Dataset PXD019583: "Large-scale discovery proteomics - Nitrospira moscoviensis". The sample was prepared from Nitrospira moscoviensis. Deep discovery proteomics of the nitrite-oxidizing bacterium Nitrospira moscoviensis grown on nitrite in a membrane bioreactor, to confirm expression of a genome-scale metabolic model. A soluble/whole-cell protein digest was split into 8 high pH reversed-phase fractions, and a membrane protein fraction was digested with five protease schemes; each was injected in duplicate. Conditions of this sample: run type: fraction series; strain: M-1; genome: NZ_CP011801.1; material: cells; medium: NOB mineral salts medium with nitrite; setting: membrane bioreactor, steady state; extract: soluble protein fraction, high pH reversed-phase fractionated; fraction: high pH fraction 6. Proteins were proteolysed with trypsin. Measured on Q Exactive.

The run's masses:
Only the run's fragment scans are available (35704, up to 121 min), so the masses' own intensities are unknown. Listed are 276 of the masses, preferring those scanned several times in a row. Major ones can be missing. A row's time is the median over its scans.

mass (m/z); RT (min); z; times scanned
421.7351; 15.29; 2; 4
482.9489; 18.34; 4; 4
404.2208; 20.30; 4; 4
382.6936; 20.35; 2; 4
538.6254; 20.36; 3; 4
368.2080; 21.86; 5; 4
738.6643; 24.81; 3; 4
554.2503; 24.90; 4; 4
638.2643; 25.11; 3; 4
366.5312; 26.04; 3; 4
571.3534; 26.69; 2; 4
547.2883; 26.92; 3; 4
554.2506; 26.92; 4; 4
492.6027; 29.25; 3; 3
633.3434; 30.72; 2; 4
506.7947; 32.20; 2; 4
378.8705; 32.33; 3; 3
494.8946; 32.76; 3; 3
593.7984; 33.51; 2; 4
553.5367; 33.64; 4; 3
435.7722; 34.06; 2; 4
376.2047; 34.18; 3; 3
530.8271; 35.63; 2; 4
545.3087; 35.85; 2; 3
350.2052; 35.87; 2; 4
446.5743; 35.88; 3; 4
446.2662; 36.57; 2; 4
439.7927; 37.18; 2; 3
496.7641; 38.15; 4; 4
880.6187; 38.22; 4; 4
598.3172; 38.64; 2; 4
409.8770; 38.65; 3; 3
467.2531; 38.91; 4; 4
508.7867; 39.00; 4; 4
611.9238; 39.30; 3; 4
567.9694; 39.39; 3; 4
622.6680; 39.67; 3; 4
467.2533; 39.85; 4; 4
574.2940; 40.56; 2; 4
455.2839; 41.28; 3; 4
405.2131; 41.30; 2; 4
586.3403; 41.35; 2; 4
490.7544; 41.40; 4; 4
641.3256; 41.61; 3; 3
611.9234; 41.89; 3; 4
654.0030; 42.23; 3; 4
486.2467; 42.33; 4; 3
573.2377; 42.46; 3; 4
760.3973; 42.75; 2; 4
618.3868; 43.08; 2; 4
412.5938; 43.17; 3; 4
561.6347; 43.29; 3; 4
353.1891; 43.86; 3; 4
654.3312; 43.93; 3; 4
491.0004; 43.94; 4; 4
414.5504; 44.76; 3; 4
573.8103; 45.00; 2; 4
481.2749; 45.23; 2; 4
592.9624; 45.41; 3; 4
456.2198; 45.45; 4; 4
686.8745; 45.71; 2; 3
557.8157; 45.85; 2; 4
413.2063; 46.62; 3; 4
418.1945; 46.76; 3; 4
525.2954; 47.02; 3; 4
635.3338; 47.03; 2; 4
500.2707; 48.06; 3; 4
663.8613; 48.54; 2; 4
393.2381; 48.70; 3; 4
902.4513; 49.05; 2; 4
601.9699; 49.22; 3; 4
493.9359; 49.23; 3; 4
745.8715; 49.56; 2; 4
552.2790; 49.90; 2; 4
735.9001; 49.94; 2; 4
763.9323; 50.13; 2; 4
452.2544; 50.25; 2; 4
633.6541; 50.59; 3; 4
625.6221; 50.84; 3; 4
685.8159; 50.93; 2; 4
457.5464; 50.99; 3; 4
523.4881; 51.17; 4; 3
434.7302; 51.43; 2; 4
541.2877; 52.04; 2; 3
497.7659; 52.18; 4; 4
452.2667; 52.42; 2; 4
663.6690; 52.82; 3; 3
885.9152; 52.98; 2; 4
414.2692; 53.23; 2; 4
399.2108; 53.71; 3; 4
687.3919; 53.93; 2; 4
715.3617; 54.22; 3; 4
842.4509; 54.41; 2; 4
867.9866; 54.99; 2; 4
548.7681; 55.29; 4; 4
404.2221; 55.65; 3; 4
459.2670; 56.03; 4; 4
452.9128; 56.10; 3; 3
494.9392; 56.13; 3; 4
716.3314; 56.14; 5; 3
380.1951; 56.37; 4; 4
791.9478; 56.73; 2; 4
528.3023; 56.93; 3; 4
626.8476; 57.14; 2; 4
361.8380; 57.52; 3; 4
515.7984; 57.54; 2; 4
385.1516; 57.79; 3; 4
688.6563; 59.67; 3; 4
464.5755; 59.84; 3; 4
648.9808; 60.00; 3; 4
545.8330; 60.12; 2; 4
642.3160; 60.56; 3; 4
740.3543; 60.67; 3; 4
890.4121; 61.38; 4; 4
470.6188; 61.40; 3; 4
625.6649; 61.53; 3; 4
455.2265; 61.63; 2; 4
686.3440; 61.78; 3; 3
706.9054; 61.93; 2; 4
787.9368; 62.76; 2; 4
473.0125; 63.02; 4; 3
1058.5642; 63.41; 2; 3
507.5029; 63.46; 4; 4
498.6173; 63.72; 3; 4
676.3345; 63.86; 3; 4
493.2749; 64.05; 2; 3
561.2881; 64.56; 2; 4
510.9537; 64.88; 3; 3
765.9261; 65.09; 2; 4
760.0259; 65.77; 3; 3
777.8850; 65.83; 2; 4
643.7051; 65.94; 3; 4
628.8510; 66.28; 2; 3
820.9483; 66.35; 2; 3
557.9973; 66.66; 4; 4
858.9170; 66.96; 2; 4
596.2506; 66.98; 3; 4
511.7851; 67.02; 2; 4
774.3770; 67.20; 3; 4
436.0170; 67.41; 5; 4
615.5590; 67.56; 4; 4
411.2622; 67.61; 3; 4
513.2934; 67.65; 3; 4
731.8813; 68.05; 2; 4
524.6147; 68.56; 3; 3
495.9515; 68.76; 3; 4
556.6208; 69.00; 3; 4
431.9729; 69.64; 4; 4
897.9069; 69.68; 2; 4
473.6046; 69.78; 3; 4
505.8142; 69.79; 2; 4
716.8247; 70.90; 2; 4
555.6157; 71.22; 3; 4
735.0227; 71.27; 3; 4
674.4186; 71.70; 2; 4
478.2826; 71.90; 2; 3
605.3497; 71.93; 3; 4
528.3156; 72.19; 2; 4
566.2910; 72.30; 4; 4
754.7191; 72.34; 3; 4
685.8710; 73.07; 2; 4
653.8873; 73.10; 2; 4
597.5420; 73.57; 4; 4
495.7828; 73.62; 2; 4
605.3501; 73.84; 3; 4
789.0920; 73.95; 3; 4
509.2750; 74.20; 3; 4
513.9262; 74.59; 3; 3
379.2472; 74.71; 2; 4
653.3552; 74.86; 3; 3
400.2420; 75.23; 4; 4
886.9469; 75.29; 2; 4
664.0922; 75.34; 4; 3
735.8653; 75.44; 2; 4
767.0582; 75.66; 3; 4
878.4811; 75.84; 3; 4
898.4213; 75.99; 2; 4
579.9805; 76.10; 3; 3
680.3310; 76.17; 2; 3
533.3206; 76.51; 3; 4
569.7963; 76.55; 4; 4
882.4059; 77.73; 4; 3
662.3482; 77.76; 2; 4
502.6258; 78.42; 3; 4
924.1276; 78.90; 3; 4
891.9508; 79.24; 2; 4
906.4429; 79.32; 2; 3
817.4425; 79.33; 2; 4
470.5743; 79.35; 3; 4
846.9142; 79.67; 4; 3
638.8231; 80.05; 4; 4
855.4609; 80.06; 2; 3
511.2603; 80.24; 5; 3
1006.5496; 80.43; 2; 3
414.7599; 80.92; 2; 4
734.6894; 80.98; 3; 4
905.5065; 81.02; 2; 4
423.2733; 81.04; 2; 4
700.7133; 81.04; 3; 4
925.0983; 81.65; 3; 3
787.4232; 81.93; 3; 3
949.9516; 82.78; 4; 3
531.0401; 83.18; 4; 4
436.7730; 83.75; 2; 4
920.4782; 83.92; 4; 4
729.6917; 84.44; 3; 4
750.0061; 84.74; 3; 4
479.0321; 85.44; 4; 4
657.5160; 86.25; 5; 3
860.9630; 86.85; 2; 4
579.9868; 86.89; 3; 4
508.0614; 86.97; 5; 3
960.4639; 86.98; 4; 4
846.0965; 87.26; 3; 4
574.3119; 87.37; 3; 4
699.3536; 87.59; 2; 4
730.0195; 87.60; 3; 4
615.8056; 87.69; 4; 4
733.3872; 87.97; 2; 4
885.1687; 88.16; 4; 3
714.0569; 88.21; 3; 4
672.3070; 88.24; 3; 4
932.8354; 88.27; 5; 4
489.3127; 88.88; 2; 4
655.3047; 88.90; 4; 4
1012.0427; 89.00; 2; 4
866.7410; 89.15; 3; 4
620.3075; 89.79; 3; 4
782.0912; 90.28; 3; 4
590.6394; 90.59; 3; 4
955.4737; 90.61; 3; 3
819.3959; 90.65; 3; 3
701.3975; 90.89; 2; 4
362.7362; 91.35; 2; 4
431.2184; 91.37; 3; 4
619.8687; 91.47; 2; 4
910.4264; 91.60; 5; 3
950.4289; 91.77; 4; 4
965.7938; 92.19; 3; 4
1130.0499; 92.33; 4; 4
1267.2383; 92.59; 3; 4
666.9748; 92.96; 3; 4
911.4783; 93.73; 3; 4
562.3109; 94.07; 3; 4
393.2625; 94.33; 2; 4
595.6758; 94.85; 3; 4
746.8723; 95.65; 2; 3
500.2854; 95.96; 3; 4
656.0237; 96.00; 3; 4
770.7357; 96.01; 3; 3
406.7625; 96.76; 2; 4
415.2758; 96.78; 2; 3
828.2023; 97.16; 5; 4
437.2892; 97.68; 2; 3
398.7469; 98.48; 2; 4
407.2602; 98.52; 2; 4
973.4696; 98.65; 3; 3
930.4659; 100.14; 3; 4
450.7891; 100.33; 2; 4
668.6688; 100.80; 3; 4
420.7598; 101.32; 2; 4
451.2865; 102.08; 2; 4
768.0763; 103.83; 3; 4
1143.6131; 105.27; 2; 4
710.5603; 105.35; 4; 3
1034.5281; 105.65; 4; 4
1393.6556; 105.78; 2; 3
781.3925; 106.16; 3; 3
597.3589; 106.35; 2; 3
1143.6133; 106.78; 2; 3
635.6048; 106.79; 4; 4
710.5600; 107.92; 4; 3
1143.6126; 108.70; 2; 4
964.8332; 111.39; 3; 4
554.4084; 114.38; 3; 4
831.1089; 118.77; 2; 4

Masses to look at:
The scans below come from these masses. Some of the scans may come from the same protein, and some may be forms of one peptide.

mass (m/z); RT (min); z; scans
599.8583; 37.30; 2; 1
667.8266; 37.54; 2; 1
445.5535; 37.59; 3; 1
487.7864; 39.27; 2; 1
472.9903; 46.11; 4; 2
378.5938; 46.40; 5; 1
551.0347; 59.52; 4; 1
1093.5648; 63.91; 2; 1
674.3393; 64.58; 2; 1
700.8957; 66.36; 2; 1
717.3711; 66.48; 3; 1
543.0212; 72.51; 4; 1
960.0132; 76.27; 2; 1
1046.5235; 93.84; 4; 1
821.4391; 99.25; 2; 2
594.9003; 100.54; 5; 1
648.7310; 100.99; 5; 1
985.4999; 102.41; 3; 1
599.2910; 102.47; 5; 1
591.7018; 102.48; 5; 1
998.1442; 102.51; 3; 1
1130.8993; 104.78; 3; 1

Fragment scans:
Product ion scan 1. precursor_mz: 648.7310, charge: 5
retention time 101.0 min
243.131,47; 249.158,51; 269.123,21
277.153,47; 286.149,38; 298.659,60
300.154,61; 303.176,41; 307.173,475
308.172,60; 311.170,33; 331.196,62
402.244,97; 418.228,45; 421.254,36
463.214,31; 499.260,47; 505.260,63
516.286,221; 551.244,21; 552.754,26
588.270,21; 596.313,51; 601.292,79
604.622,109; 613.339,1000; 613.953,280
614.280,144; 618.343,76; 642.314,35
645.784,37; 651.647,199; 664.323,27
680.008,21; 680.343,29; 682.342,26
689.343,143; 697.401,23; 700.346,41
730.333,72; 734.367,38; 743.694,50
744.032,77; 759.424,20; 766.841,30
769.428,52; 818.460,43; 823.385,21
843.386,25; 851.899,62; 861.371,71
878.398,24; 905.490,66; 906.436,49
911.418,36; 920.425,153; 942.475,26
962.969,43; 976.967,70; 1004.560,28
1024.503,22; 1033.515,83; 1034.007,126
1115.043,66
Top hit: ERSIDEMKDADELIGHILYLEGVPNVQR
Reliability: 0.99
Could also be: nothing close
Source protein: Bacterioferritin (bfrB, A0A0K2G8K8)
Annotation: 243.13 (int. EL), 249.16 (int. LY-CO), 269.12 (b2-NH3), 277.15 (int. LY), 286.15 (b2), 298.66 (y5-NH3++), 300.15 (int. LEG), 303.18 (y2), 307.17 (y5++), 308.17 (int. IGH), 311.17 (int. VPN), 402.24 (y3), 421.25 (int. LIGH), 463.21 (int. YLEG), 499.26 (y4-NH3), 516.29 (y4), 552.75 (b9++), 588.27 (b10++), 596.31 (y5-NH3), 601.29 (b5), 613.34 (y5), 613.95 (b16+++), 645.78 (b11++), 651.65 (b17+++), 689.34 (b18+++), 730.33 (b6), 743.69 (b19+++), 744.03 (b19+++ isotope), 766.84 (b13++), 769.43 (y7), 823.39 (b14++), 843.39 (b15-NH3++), 851.90 (b15++), 861.37 (b7), 911.42 (b16-H2O++), 920.43 (b16++), 976.97 (b17++), 1024.50 (b18-H2O++), 1033.52 (b18++), 1034.01 (b18++ isotope), 1115.04 (b19++)

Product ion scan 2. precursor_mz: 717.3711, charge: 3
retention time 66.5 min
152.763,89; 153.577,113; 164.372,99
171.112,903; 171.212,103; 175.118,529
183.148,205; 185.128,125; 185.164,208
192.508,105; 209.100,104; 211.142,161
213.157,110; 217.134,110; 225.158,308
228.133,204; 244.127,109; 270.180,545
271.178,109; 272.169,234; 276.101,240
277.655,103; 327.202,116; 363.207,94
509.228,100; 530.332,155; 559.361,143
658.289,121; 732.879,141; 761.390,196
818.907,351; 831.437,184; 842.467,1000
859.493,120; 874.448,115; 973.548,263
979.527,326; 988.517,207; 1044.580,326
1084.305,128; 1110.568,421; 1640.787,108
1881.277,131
Top hit: VAVLMDGGPTVMHPGETAVLR
Reliability: 0.99
Could also be: nothing close
Source protein: histidine kinase (NITMOv2_1486, A0A0K2GAE7)
Annotation: 171.11 (b2), 175.12 (y1), 185.16 (int. VL-CO), 213.16 (int. VL), 270.18 (b3), 271.18 (y2-NH3), 732.88 (y14++), 761.39 (y15++), 818.91 (y16++), 842.47 (y8), 979.53 (y9), 1110.57 (y10)

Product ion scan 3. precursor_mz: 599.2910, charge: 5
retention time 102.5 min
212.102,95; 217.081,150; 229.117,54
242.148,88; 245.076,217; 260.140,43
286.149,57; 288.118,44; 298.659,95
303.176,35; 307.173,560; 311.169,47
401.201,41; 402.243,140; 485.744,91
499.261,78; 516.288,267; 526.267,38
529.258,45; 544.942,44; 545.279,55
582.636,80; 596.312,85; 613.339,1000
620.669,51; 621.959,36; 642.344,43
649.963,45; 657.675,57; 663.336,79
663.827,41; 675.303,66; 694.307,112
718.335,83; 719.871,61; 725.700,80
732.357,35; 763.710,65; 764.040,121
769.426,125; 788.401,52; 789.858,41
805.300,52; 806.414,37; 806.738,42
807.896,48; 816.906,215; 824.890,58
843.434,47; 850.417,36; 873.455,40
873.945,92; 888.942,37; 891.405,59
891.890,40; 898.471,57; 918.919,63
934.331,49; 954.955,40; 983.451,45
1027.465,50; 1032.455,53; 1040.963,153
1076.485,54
Top hit: SIDEMKDADELIGHILYLEGVPNVQR + a calcium ion in place of two protons (+37.947 Da) (site open)
Reliability: 0.40
Could also be: nothing close
Source protein: Bacterioferritin (bfrB, A0A0K2G8K8), if the peptide is right
Annotation: 212.10 (int. PN), 217.08 (int. DE-CO), 229.12 (int. ID), 245.08 (int. DE), 260.14 (int. MK), 286.15 (y2-NH3), 298.66 (y5-NH3++), 303.18 (y2), 307.17 (y5++), 311.17 (int. VPN), 402.24 (y3), 499.26 (y4-NH3), 516.29 (y4), 544.94 (y14+++), 545.28 (y14+++ isotope), 582.64 (y15+++), 596.31 (y5-NH3), 613.34 (y5), 663.34 (y11++), 719.87 (y12++), 763.71 (y20+++), 764.04 (y20+++ isotope), 769.43 (y7), 788.40 (y13++), 806.41 (y21+++), 807.90 (y14-H2O++), 816.91 (y14++), 873.46 (y15++)

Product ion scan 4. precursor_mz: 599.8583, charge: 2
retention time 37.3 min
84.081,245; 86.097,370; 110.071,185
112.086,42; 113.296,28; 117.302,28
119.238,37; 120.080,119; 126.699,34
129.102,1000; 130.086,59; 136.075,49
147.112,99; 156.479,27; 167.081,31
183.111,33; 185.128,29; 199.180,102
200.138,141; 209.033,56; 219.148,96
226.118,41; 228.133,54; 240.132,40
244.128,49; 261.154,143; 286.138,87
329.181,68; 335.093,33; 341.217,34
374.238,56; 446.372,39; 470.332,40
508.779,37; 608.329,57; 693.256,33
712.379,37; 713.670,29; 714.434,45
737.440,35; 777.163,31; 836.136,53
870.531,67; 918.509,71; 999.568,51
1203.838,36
Top hit: AKEGVINLLNK
Reliability: 0.99
Could also be: nothing close
Source protein: Bacterioferritin (bfrB, A0A0K2G8K8)
Annotation: 84.08 (immonium K-NH3), 86.10 (immonium L/I), 129.10 (y1-H2O), 130.09 (y1-NH3), 147.11 (y1), 183.11 (b2-NH3), 200.14 (b2), 244.13 (y2-NH3), 261.15 (y2), 286.14 (int. EGV), 329.18 (b3), 341.22 (int. INL), 374.24 (y3), 714.43 (y6), 870.53 (y8), 999.57 (y9)

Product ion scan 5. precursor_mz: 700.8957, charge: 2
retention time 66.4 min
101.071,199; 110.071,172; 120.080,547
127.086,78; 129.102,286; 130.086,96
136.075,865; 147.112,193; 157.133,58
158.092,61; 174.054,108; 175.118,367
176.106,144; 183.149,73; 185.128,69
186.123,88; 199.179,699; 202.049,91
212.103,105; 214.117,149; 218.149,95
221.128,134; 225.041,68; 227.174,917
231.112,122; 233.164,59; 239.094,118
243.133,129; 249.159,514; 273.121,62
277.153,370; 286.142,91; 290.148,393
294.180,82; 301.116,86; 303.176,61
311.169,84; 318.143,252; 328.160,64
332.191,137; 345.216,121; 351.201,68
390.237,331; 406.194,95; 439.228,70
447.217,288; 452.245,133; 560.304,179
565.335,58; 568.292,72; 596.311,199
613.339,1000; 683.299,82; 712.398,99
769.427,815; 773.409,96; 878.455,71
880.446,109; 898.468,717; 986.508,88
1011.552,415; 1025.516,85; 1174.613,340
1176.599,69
Against scan 1, this peptide measures about 1838.84 Da lighter. The peaks in common include that scan's y2, y5 and y7.
Top hit: ILYLEGVPNVQR
Reliability: 0.99
Could also be: nothing close
Source protein: Bacterioferritin (bfrB, A0A0K2G8K8)
Annotation: 101.07 (immonium Q), 136.08 (immonium Y), 158.09 (y1-NH3), 175.12 (y1), 186.12 (int. NV-CO), 199.18 (a2), 212.10 (int. PN), 214.12 (int. NV), 227.17 (b2), 243.13 (int. LE), 249.16 (int. LY-CO), 277.15 (int. LY), 303.18 (y2), 311.17 (int. VPN), 390.24 (b3), 406.19 (int. YLE), 439.23 (int. PNVQ), 596.31 (y5-NH3), 613.34 (y5), 769.43 (y7), 898.47 (y8), 1011.55 (y9), 1174.61 (y10)

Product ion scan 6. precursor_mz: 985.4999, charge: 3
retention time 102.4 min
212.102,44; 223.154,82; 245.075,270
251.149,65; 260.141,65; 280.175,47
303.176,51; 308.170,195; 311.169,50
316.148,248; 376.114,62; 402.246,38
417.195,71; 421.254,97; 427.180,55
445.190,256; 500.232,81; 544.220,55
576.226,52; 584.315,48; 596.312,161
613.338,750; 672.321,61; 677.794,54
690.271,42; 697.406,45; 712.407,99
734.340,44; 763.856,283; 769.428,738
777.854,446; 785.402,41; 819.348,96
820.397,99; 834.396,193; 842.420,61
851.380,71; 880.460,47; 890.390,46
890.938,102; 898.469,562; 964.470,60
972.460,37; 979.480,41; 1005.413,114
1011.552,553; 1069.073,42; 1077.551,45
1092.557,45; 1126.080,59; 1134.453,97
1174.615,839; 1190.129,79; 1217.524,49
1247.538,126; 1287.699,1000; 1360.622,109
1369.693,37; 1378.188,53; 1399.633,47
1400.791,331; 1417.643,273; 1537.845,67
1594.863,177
Compared with scan 1, this peptide measures about 285.14 Da lighter. Shared peaks include scan 1's y2, y3, y5 and y7. Shifted by that mass, divided by the ion's charge: scan 1's b5 to 316.15 (b3 here), b6 to 445.19 (b4 here), b7 to 576.23 (b5 here), b16++ to 777.85 (b14++ here), b17++ to 834.40 (b15++ here).
Top hit: SIDEMKDADELIGHILYLEGVPNVQR
Reliability: 0.99
Could also be: nothing close
Source protein: Bacterioferritin (bfrB, A0A0K2G8K8)
Annotation: 212.10 (int. PN), 223.15 (int. HI-CO), 245.08 (int. DE), 251.15 (int. HI), 260.14 (int. MK), 303.18 (y2), 308.17 (int. IGH), 311.17 (int. VPN), 316.15 (b3), 376.11 (int. DEM), 402.25 (y3), 417.20 (a4), 421.25 (int. LIGH), 427.18 (b4-H2O), 445.19 (b4), 576.23 (b5), 596.31 (y5-NH3), 613.34 (y5), 712.41 (y6), 769.43 (y7), 777.85 (b14++), 819.35 (b7), 834.40 (b15++), 880.46 (y8-H2O), 890.39 (b8), 890.94 (b16++), 898.47 (y8), 972.46 (b17++), 1005.41 (b9), 1011.55 (y9), 1126.08 (y20++), 1134.45 (b10), 1174.62 (y10), 1190.13 (y21++), 1247.54 (b11), 1287.70 (y11), 1360.62 (b12), 1399.63 (b13-H2O), 1400.79 (y12), 1417.64 (b13), 1537.85 (y13), 1594.86 (y14)

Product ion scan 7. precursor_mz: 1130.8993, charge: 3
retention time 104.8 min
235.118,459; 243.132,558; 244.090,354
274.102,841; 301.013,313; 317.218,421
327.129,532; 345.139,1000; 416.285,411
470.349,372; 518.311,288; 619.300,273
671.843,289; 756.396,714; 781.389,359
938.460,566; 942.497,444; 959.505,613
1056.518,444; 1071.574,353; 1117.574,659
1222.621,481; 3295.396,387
Top hit: TDGALEADTAPLPHLAVSASEHFVADVEEVLGK at M+2
Reliability: 0.90
Could also be: nothing close
Source protein: DNA polymerase III subunit alpha (dnaE, A0A0K2GC83)
Annotation: 235.12 (int. PH), 243.13 (int. LE), 244.09 (int. DGA), 274.10 (b3), 317.22 (y3), 327.13 (b4-H2O), 345.14 (b4), 416.29 (y4), 671.84 (y12++), 959.51 (y9), 1117.57 (y21++), 1222.62 (y23++)

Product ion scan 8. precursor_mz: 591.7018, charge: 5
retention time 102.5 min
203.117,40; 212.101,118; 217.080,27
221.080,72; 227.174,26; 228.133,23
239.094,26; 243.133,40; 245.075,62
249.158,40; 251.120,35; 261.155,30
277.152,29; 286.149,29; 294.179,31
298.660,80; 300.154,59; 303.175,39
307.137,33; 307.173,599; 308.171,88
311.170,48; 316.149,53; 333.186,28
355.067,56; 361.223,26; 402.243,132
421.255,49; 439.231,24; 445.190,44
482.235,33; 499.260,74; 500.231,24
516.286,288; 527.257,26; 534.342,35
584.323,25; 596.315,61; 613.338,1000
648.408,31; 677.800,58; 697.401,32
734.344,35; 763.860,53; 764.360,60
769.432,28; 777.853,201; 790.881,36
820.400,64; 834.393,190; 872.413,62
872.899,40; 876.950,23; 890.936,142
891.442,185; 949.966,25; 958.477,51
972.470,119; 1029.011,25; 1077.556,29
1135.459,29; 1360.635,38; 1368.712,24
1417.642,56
The same neutral mass as scan 6, at another charge and at about the same time. The peaks in common include that scan's b14++, b15++, b16++, b17++, y2, y3, y5 and y7.
Top hit: SIDEMKDADELIGHILYLEGVPNVQR
Reliability: 0.99
Could also be: nothing close
Source protein: Bacterioferritin (bfrB, A0A0K2G8K8)
Annotation: 212.10 (int. PN), 217.08 (int. DE-CO), 227.17 (int. LI), 228.13 (int. VQ), 243.13 (int. EL), 245.08 (int. DE), 249.16 (int. LY-CO), 277.15 (int. LY), 286.15 (y2-NH3), 298.66 (y5-NH3++), 300.15 (int. LEG), 303.18 (y2), 307.17 (y5++), 308.17 (int. IGH), 311.17 (int. VPN), 316.15 (b3), 402.24 (y3), 421.26 (int. LIGH), 439.23 (int. PNVQ), 445.19 (b4), 499.26 (y4-NH3), 516.29 (y4), 596.32 (y5-NH3), 613.34 (y5), 769.43 (y7), 777.85 (b14++), 834.39 (b15++), 890.94 (b16++), 891.44 (b16++ isotope), 972.47 (b17++), 1029.01 (b18++), 1417.64 (b13)

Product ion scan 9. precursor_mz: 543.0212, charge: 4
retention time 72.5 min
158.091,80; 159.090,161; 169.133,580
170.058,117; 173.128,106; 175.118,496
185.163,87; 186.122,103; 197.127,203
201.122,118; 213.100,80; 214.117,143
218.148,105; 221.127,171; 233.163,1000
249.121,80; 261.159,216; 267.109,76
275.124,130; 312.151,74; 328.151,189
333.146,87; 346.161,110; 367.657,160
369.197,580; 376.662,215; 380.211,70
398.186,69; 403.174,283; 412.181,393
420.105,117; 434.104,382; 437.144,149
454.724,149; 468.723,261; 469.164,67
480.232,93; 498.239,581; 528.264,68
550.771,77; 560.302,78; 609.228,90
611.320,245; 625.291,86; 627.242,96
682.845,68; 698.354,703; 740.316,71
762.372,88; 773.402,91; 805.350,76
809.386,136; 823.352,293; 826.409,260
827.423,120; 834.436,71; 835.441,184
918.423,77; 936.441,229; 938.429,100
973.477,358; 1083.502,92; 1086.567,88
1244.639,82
Top hit: IFPVDSEHSAIFQSLEGHR
Reliability: 0.99
Could also be: nothing close
Source protein: 1-deoxy-D-xylulose 5-phosphate reductoisomerase (dxr, A0A0K2GA35)
Annotation: 158.09 (y1-NH3), 169.13 (int. PV-CO), 173.13 (int. SL-CO), 175.12 (y1), 197.13 (int. PV), 201.12 (int. SL), 233.16 (a2), 261.16 (b2), 267.11 (int. EH), 369.20 (y3), 469.16 (int. DSEH), 480.23 (y4-H2O), 498.24 (y4), 611.32 (y5), 682.85 (y12-NH3++), 698.35 (y6), 809.39 (y7-NH3), 826.41 (y7), 827.42 (b15-H2O++), 973.48 (y8), 1083.50 (b10), 1086.57 (y9), 1244.64 (y11)

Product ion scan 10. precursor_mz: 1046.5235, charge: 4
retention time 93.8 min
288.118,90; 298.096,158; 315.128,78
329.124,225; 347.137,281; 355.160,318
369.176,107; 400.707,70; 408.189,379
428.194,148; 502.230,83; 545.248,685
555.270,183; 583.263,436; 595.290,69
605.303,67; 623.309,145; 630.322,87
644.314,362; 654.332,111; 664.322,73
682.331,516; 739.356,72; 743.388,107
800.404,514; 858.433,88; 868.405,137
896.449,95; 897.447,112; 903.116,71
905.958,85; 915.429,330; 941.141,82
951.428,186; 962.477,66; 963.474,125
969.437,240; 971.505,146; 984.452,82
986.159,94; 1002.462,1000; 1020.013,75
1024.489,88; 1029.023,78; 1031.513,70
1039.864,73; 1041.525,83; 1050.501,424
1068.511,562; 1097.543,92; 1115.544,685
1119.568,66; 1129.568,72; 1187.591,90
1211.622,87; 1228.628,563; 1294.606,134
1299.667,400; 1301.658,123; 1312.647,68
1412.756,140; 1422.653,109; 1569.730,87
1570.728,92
Top hit: MNTVHVGETVPEQFKLDLKAEQEM(ox)LALLSDGVVHC(cam)TK
Reliability: 0.99
Could also be: nothing close
Source protein: Bacterioferritin (bfrB, A0A0K2G8K8)
Annotation: 288.12 (int. GET), 298.10 (int. HC(cam)), 329.12 (b3-H2O), 347.14 (b3), 355.16 (int. PEQ), 400.71 (y7++), 408.19 (y3), 428.19 (b4-H2O), 502.23 (int. PEQF), 545.25 (y4), 555.27 (a5), 583.26 (b5), 630.32 (int. PEQFK), 644.31 (y5), 654.33 (a6), 664.32 (b6-H2O), 682.33 (b6), 739.36 (b7), 743.39 (y6), 800.40 (y7), 897.45 (b16-NH3++), 905.96 (b16++), 915.43 (y8), 951.43 (b9-H2O), 963.47 (b17++), 969.44 (b9), 984.45 (y9-H2O), 1002.46 (y9), 1020.01 (b18++), 1050.50 (b10-H2O), 1068.51 (b10), 1097.54 (y10-H2O), 1115.54 (y10), 1119.57 (b20++), 1129.57 (y20++), 1228.63 (y11), 1294.61 (b12), 1299.67 (y12), 1312.65 (b23++), 1412.76 (y13), 1422.65 (b13), 1569.73 (b14), 1570.73 (b14 isotope)

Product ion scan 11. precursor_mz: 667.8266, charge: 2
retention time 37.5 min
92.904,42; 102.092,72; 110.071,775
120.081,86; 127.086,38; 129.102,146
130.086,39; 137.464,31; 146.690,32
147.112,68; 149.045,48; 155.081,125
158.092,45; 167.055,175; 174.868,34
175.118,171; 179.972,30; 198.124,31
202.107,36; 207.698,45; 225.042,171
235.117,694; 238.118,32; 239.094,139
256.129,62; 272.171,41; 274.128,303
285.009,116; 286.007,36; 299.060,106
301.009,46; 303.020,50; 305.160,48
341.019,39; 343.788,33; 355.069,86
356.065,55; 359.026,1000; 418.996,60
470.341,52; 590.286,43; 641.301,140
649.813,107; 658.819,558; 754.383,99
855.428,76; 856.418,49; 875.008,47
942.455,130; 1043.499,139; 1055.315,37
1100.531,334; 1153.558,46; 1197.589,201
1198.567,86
Top hit: HPGTSTISMTFR
Reliability: 0.99
Could also be: nothing close
Source protein: DNA polymerase III subunit alpha (dnaE, A0A0K2GC83)
Annotation: 110.07 (immonium H), 120.08 (immonium F), 127.09 (int. PG-CO), 155.08 (int. PG), 158.09 (y1-NH3), 175.12 (y1), 235.12 (b2), 238.12 (int. PGT-H2O), 256.13 (int. PGT), 274.13 (b3-H2O), 305.16 (y2-NH3), 590.29 (y11-H2O++), 641.30 (y5), 658.82 (p-H2O++), 754.38 (y6), 855.43 (y7), 942.46 (y8), 1043.50 (y9), 1100.53 (y10), 1197.59 (y11)

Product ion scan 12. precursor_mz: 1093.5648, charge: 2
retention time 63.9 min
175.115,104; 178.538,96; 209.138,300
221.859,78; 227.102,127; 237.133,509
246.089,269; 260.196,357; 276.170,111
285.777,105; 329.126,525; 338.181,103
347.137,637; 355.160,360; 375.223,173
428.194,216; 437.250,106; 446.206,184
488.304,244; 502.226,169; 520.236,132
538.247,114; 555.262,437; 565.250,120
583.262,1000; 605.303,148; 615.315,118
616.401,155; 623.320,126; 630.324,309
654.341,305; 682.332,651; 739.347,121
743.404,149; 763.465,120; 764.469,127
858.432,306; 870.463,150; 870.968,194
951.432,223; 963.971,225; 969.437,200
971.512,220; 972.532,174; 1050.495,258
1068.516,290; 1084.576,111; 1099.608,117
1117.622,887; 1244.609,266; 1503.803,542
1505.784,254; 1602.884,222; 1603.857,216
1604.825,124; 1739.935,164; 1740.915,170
Top hit: MNTVHVGETVPEQFKLDLK at M+1
Reliability: 0.99
Could also be: nothing close
Source protein: Bacterioferritin (bfrB, A0A0K2G8K8)
Annotation: 209.14 (int. VH-CO), 227.10 (int. PE), 237.13 (int. VH), 246.09 (b2), 260.20 (y2), 276.17 (int. FK), 329.13 (b3-H2O), 338.18 (int. TVH), 347.14 (b3), 355.16 (int. PEQ), 375.22 (y3), 428.19 (b4-H2O), 437.25 (int. TVHV), 446.21 (b4), 488.30 (y4), 502.23 (int. PEQF), 565.25 (b5-H2O), 583.26 (b5), 616.40 (y5), 630.32 (int. PEQFK), 654.34 (a6), 682.33 (b6), 739.35 (b7), 743.40 (y13-H2O++), 763.47 (y6), 764.47 (y6 isotope), 870.46 (y15++), 870.97 (y15++ isotope), 951.43 (b9-H2O), 969.44 (b9), 1050.50 (b10-H2O), 1068.52 (b10), 1099.61 (y9-H2O), 1117.62 (y9), 1503.80 (y13), 1602.88 (y14), 1739.94 (y15)

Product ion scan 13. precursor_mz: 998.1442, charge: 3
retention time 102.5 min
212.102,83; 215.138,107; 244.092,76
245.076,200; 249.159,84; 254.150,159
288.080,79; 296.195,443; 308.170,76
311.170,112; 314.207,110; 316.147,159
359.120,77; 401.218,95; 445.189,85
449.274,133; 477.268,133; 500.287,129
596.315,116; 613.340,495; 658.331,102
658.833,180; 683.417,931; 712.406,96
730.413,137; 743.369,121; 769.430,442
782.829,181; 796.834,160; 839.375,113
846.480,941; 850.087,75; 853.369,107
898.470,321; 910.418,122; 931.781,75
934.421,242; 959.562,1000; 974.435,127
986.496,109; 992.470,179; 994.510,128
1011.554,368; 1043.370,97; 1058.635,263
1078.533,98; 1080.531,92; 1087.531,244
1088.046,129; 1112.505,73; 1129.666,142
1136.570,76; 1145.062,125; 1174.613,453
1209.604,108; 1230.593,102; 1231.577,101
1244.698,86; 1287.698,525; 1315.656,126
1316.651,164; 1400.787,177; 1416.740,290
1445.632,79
Against scan 6, this peptide measures about 37.93 Da heavier. The peaks in common include scan 6's y5, y6, y7, y8, y9, y10, y11 and y12. Shifted by that mass, divided by the ion's charge: scan 6's b14++ to 796.83, b15++ to 853.37, y20++ to 1145.06.
Top hit: SIDEMKDADELIGHILYLEGVPNVQR plus a calcium ion in place of two protons (+37.947 Da), site not determined
Reliability: 0.90
Could also be: nothing close
Source protein: Bacterioferritin (bfrB, A0A0K2G8K8)
Annotation: 254.15 (int. GVP), 308.17 (int. IGH), 311.17 (int. VPN), 316.15 (b3), 445.19 (b4), 596.32 (y5-NH3), 613.34 (y5), 712.41 (y6), 769.43 (y7), 796.83 (b14++), 853.37 (b15++), 898.47 (y8), 992.47 (p-NH3+++), 994.51 (y17++), 1011.55 (y9), 1078.53 (y19-H2O++), 1087.53 (y19++), 1112.51 (b19++), 1145.06 (y20++), 1174.61 (y10), 1287.70 (y11), 1400.79 (y12)

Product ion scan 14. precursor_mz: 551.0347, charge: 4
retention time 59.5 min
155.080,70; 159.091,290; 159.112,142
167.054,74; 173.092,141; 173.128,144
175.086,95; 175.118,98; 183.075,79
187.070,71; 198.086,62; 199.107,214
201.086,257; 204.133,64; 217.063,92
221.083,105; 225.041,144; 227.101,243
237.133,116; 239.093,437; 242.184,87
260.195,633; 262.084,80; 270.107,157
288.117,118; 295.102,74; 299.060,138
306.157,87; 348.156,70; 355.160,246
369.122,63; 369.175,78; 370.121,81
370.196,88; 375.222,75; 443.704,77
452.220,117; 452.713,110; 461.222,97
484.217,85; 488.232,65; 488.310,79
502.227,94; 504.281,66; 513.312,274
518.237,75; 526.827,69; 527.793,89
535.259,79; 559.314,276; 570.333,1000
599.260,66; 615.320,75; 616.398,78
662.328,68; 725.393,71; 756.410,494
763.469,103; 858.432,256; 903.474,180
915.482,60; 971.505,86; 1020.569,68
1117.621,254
Top hit: M(ox)NTVHVGETVPEQFKLDLK
Reliability: 0.99
Could also be: nothing close
Source protein: Bacterioferritin (bfrB, A0A0K2G8K8)
Annotation: 198.09 (b2-CH4SO), 242.18 (y2-H2O), 260.20 (y2), 262.08 (b2), 369.18 (b7-H2O++), 375.22 (y3), 484.22 (b9-H2O++), 488.31 (y4), 535.26 (b5-CH4SO), 559.31 (y9++), 599.26 (b5), 616.40 (y5), 763.47 (y6), 1020.57 (y8), 1117.62 (y9)

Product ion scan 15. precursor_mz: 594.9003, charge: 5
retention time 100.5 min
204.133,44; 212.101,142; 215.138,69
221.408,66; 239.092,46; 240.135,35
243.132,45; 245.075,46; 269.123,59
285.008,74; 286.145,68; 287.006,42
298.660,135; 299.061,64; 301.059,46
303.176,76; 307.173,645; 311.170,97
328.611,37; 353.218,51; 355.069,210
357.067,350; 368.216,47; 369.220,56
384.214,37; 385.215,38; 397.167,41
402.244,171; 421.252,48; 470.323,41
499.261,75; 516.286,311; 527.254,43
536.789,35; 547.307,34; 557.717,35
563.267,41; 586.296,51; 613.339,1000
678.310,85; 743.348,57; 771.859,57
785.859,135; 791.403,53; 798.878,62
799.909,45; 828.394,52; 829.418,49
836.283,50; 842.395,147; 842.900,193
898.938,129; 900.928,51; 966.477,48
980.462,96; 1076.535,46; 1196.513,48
Relative to scan 6, the neutral mass is about 15.99 Da heavier. Recurring here: scan 6's y2, y3 and y5. Moved by the same mass, divided by the ion's charge: that scan's b14++ to 785.86, b15++ to 842.40, b16++ to 898.94, b17++ to 980.46.
Top hit: SIDEM(ox)KDADELIGHILYLEGVPNVQR
Reliability: 0.90
Could also be: nothing close
Source protein: Bacterioferritin (bfrB, A0A0K2G8K8)
Annotation: 212.10 (int. PN), 215.14 (int. EL-CO), 243.13 (int. EL), 245.08 (int. DE), 298.66 (y5-NH3++), 303.18 (y2), 307.17 (y5++), 311.17 (int. VPN), 385.22 (y7++), 402.24 (y3), 421.25 (int. LIGH), 499.26 (y4-NH3), 516.29 (y4), 613.34 (y5), 785.86 (b14++), 842.40 (b15++), 842.90 (b15++ isotope), 898.94 (b16++), 980.46 (b17++)

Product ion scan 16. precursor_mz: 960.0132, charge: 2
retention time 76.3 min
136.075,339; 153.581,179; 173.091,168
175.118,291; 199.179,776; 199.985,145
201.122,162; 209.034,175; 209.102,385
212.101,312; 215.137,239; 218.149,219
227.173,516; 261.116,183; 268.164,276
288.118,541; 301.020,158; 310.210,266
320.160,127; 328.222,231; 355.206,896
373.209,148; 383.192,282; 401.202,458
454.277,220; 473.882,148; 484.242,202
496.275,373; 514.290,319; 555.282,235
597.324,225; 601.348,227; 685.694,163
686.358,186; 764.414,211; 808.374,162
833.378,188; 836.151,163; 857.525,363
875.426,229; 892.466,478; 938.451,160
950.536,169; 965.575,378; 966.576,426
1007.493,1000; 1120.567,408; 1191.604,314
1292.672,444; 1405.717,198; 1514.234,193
Top hit: ILTADLTAIN(deam)QYFVHAK
Reliability: 0.99
Could also be: nothing close
Source protein: Bacterioferritin (bfrB, A0A0K2G8K8)
Annotation: 136.08 (immonium Y), 173.09 (int. TA), 199.18 (a2), 201.12 (y2-NH3), 209.10 (int. HA), 215.14 (int. LT), 218.15 (y2), 227.17 (b2), 288.12 (int. TAD), 310.21 (b3-H2O), 328.22 (b3), 355.21 (y3), 401.20 (int. LTAD), 454.28 (y4), 496.28 (b5-H2O), 514.29 (b5), 601.35 (y5), 764.41 (y6), 875.43 (y7-NH3), 892.47 (y7), 1007.49 (y8), 1120.57 (y9), 1191.60 (y10), 1292.67 (y11)

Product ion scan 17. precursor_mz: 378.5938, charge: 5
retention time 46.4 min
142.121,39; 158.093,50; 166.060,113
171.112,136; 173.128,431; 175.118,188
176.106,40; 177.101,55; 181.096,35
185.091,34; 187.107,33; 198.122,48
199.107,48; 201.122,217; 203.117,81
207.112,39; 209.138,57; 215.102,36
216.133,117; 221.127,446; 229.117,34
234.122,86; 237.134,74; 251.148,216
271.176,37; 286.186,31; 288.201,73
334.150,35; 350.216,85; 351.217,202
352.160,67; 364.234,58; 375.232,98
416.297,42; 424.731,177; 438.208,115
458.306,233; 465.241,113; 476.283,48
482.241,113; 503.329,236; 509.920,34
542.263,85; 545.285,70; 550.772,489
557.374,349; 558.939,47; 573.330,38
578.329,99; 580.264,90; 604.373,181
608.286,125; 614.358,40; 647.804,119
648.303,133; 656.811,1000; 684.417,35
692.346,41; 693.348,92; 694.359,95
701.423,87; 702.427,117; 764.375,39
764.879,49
Top hit: LTFSKPDHDRFPC(cam)LR
Reliability: 0.99
Could also be: nothing close
Source protein: 1-deoxy-D-xylulose 5-phosphate reductoisomerase (dxr, A0A0K2GA35)
Annotation: 158.09 (y1-NH3), 175.12 (y1), 271.18 (y2-NH3), 288.20 (y2), 424.73 (y6++), 438.21 (y10+++), 482.24 (y7++), 509.92 (y12+++), 542.26 (y8-NH3++), 545.29 (y4), 550.77 (y8++), 558.94 (y13+++), 608.29 (y9++), 647.80 (y10-H2O++), 648.30 (y10-NH3++), 656.81 (y10++), 692.35 (y5), 764.38 (y12++), 764.88 (y12++ isotope)
Further peaks fit a co-eluting peptide: IIHVDIDPTSIRK, 4+, precursor 377.47. Ions: 364.23 (b3), 416.30 (y3), 503.33 (y4), 578.33 (b5), 604.37 (y5), 701.42 (y6)

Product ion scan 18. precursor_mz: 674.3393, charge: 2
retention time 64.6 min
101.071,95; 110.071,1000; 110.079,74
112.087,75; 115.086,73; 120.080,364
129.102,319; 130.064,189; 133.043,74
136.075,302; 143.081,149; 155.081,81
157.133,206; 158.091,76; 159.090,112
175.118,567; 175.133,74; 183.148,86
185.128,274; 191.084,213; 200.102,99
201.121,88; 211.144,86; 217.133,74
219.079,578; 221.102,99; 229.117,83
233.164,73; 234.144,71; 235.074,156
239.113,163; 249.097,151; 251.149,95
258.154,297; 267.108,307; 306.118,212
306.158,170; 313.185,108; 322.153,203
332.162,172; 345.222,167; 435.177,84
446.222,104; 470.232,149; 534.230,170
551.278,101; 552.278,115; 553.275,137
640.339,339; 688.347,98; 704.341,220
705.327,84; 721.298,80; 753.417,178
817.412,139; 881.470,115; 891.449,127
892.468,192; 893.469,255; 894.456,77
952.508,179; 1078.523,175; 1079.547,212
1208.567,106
Top hit: SMIAQLGLPDM(ox)R
Reliability: 0.99
Could also be: nothing close
Source protein: 1-deoxy-D-xylulose 5-phosphate reductoisomerase (dxr, A0A0K2GA35)
Annotation: 101.07 (immonium Q), 112.09 (immonium R-NH3), 158.09 (y1-NH3), 175.12 (y1), 191.08 (a2), 219.08 (b2), 258.15 (y2-CH4SO), 313.19 (int. IAQ), 322.15 (y2), 332.16 (b3), 470.23 (y4-CH4SO), 534.23 (y4), 640.34 (y6-CH4SO), 704.34 (y6), 753.42 (y7-CH4SO), 817.41 (y7)

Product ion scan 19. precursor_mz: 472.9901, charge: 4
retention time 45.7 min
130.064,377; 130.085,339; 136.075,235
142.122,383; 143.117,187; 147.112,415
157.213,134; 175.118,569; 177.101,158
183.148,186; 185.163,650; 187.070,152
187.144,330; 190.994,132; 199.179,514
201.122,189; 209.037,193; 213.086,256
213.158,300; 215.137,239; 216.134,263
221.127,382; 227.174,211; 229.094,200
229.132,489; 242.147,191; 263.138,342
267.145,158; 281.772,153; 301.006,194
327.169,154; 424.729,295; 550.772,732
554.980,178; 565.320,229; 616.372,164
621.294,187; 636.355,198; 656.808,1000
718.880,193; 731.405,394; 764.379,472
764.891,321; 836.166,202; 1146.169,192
Same neutral mass as scan 17, in a different charge state. Recurring here: scan 17's y1, y6++, y8++, y10++ and y12++.
Top hit: LTFSKPDHDRFPC(cam)LR
Reliability: 0.90
Could also be: nothing close
Source protein: 1-deoxy-D-xylulose 5-phosphate reductoisomerase (dxr, A0A0K2GA35)
Annotation: 175.12 (y1), 187.14 (a2), 215.14 (b2), 424.73 (y6++), 550.77 (y8++), 656.81 (y10++), 764.38 (y12++)

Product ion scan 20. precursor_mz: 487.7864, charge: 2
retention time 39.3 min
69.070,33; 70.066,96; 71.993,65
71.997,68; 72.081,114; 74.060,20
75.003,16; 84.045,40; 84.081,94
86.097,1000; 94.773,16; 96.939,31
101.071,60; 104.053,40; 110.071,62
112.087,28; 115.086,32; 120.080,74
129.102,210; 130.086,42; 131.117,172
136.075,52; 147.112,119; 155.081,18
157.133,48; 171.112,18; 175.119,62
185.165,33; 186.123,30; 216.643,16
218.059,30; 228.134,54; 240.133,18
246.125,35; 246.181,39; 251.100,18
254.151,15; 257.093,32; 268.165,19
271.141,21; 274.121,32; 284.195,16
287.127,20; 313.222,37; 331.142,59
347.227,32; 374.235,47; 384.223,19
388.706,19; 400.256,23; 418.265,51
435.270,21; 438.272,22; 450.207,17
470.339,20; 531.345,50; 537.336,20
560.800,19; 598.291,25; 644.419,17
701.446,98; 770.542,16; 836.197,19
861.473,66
Top hit: IC(cam)GIIATVK
Reliability: 0.99
Could also be: nothing close
Source protein: DNA polymerase III subunit alpha (dnaE, A0A0K2GC83)
Annotation: 72.08 (immonium V), 74.06 (immonium T), 84.08 (immonium K-NH3), 86.10 (immonium L/I), 129.10 (y1-H2O), 130.09 (y1-NH3), 147.11 (y1), 171.11 (int. GI), 218.06 (int. C(cam)G), 246.13 (a2), 246.18 (y2), 274.12 (b2), 284.20 (int. GII), 331.14 (b3), 347.23 (y3), 400.26 (y4-H2O), 418.27 (y4), 531.35 (y5), 701.45 (y7), 861.47 (y8)

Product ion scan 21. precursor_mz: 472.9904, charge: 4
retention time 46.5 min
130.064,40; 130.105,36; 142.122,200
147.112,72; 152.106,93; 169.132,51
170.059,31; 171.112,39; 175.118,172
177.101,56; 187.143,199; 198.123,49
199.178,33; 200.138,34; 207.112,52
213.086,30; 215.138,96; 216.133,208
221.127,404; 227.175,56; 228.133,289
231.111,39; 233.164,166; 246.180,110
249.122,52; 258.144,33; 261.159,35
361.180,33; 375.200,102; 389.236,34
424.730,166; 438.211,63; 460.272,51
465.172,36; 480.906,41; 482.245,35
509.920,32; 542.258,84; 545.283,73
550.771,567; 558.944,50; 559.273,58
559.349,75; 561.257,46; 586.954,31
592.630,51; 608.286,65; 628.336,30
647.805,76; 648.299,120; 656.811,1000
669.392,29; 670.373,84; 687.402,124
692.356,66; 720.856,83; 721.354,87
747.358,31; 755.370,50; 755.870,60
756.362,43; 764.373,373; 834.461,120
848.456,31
The same neutral mass as scan 17, at another charge and at about the same time. The peaks in common include that scan's y7++, y8++, y9++, y10++, y10+++, y12++, y12+++ and y13+++.
Top hit: LTFSKPDHDRFPC(cam)LR
Reliability: 0.99
Could also be: nothing close
Source protein: 1-deoxy-D-xylulose 5-phosphate reductoisomerase (dxr, A0A0K2GA35)
Annotation: 175.12 (y1), 187.14 (a2), 198.12 (int. SK-H2O), 213.09 (int. PD), 215.14 (b2), 216.13 (int. SK), 221.13 (int. TF-CO), 231.11 (int. TF-H2O), 249.12 (int. TF), 424.73 (y6++), 438.21 (y10+++), 465.17 (int. PDHD), 480.91 (y11+++), 482.25 (y7++), 509.92 (y12+++), 542.26 (y8-NH3++), 545.28 (y4), 550.77 (y8++), 558.94 (y13+++), 559.27 (y13+++ isotope), 561.26 (int. RFPC(cam)), 592.63 (y14+++), 608.29 (y9++), 647.81 (y10-H2O++), 648.30 (y10-NH3++), 656.81 (y10++), 692.36 (y5), 720.86 (y11++), 721.35 (b12++), 755.37 (y12-H2O++), 755.87 (y12-NH3++), 764.37 (y12++), 848.46 (y6)

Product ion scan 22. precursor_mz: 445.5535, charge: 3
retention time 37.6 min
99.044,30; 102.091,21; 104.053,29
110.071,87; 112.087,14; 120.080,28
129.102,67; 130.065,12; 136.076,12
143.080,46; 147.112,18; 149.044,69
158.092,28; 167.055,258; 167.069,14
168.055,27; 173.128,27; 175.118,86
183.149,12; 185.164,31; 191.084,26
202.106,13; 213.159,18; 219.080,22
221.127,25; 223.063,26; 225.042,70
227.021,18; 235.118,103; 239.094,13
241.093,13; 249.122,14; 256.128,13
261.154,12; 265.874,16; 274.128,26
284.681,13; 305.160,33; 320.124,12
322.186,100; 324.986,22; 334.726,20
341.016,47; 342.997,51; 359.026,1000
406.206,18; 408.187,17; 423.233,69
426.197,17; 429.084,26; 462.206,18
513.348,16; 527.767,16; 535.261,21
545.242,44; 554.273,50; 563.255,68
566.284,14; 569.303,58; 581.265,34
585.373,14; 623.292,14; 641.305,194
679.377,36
The same neutral mass as scan 11, at another charge and at about the same time. Recurring here: scan 11's b2, y1 and y5.
Top hit: HPGTSTISMTFR
Reliability: 0.99
Could also be: nothing close
Source protein: DNA polymerase III subunit alpha (dnaE, A0A0K2GC83)
Annotation: 104.05 (immonium M), 110.07 (immonium H), 112.09 (immonium R-NH3), 120.08 (immonium F), 158.09 (y1-NH3), 175.12 (y1), 235.12 (b2), 256.13 (int. PGT), 274.13 (b3-H2O), 305.16 (y2-NH3), 320.12 (int. SMT), 322.19 (y2), 406.21 (y3-NH3), 423.23 (y3), 462.21 (b5-H2O), 554.27 (y4), 563.26 (b6-H2O), 581.27 (b6), 623.29 (y5-H2O), 641.31 (y5)

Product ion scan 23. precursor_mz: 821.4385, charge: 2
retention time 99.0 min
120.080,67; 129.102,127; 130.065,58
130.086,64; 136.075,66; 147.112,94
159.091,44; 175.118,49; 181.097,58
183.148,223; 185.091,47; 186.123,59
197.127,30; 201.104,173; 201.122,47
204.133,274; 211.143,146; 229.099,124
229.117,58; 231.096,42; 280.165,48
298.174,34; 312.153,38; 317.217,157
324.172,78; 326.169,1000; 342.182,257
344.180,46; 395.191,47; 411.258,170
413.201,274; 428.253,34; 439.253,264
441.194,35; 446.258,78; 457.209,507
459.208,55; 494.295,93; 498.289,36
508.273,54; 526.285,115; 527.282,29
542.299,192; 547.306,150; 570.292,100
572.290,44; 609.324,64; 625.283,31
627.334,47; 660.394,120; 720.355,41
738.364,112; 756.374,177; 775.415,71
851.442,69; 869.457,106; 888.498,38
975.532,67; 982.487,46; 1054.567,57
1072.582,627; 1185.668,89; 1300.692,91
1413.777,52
Top hit: MPLDLPSLDLTEIGK
Reliability: 0.99
Could also be: nothing close
Source protein: 1-deoxy-D-xylulose 5-phosphate reductoisomerase (dxr, A0A0K2GA35)
Annotation: 129.10 (y1-H2O), 130.09 (y1-NH3), 147.11 (y1), 183.15 (int. PL-CO), 185.09 (int. PS), 186.12 (y2-H2O), 201.10 (a2), 201.12 (int. SL), 204.13 (y2), 211.14 (int. PL), 229.10 (b2), 229.12 (int. LD), 231.10 (int. TE), 280.17 (int. LPS-H2O), 298.17 (int. LPS), 317.22 (y3), 324.17 (b3-H2O), 326.17 (int. PLD), 342.18 (b3), 344.18 (int. LTE), 411.26 (int. LPSL), 413.20 (int. DLPS), 439.25 (int. PLDL), 446.26 (y4), 457.21 (b4), 459.21 (int. DLTE), 526.29 (int. PSLDL), 542.30 (a5), 547.31 (y5), 570.29 (b5), 627.33 (int. PSLDLT), 660.39 (y6), 775.42 (y7), 888.50 (y8), 975.53 (y9), 982.49 (b9), 1054.57 (y10-H2O), 1072.58 (y10), 1185.67 (y11), 1300.69 (y12), 1413.78 (y13)

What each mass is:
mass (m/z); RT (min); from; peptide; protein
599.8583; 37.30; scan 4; AKEGVINLLNK; bfrB
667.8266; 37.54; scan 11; HPGTSTISMTFR; dnaE
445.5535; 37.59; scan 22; HPGTSTISMTFR; dnaE
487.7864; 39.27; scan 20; IC(cam)GIIATVK; dnaE
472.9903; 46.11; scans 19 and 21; LTFSKPDHDRFPC(cam)LR; dxr
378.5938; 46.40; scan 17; LTFSKPDHDRFPC(cam)LR; dxr
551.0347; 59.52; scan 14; M(ox)NTVHVGETVPEQFKLDLK; bfrB
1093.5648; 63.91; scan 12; MNTVHVGETVPEQFKLDLK at M+1; bfrB
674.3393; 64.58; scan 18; SMIAQLGLPDM(ox)R; dxr
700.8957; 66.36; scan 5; ILYLEGVPNVQR; bfrB
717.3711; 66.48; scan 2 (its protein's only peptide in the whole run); VAVLMDGGPTVMHPGETAVLR; histidine kinase (A0A0K2GAE7) (rests on one peptide)
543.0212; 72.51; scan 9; IFPVDSEHSAIFQSLEGHR; dxr
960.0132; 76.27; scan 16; ILTADLTAIN(deam)QYFVHAK; bfrB
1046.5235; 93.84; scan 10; MNTVHVGETVPEQFKLDLKAEQEM(ox)LALLSDGVVHC(cam)TK; bfrB
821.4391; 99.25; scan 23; MPLDLPSLDLTEIGK; dxr
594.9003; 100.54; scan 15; SIDEM(ox)KDADELIGHILYLEGVPNVQR; bfrB
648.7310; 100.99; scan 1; ERSIDEMKDADELIGHILYLEGVPNVQR; bfrB
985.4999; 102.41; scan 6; SIDEMKDADELIGHILYLEGVPNVQR; bfrB
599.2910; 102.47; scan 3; SIDEMKDADELIGHILYLEGVPNVQR with a calcium ion in place of two protons (+37.947 Da) (unlocalised) (only a guess); bfrB, if the peptide is right
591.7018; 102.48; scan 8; SIDEMKDADELIGHILYLEGVPNVQR; bfrB
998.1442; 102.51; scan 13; SIDEMKDADELIGHILYLEGVPNVQR and a calcium ion in place of two protons (+37.947 Da), position not fixed by the fragments; bfrB
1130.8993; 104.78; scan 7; TDGALEADTAPLPHLAVSASEHFVADVEEVLGK at M+2; dnaE

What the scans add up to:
- Scans 1, 4, 5, 6, 8, 10, 12, 13, 14, 15 and 16: 7 peptides of Bacterioferritin (bfrB, A0A0K2G8K8). These scans cover residues 3-30 and 46-110 of its 158 residues. Scan 3 may belong here too.
- Scans 7, 11, 20 and 22: 3 peptides of DNA polymerase III subunit alpha (dnaE, A0A0K2GC83). These scans cover residues 992-1000 and 1102-1146 of its 1153 residues.
- Scans 9, 17, 18, 19, 21 and 23: 4 peptides of 1-deoxy-D-xylulose 5-phosphate reductoisomerase (dxr, A0A0K2GA35). These scans cover residues 144-162, 254-265 and 278-307 of its 386 residues.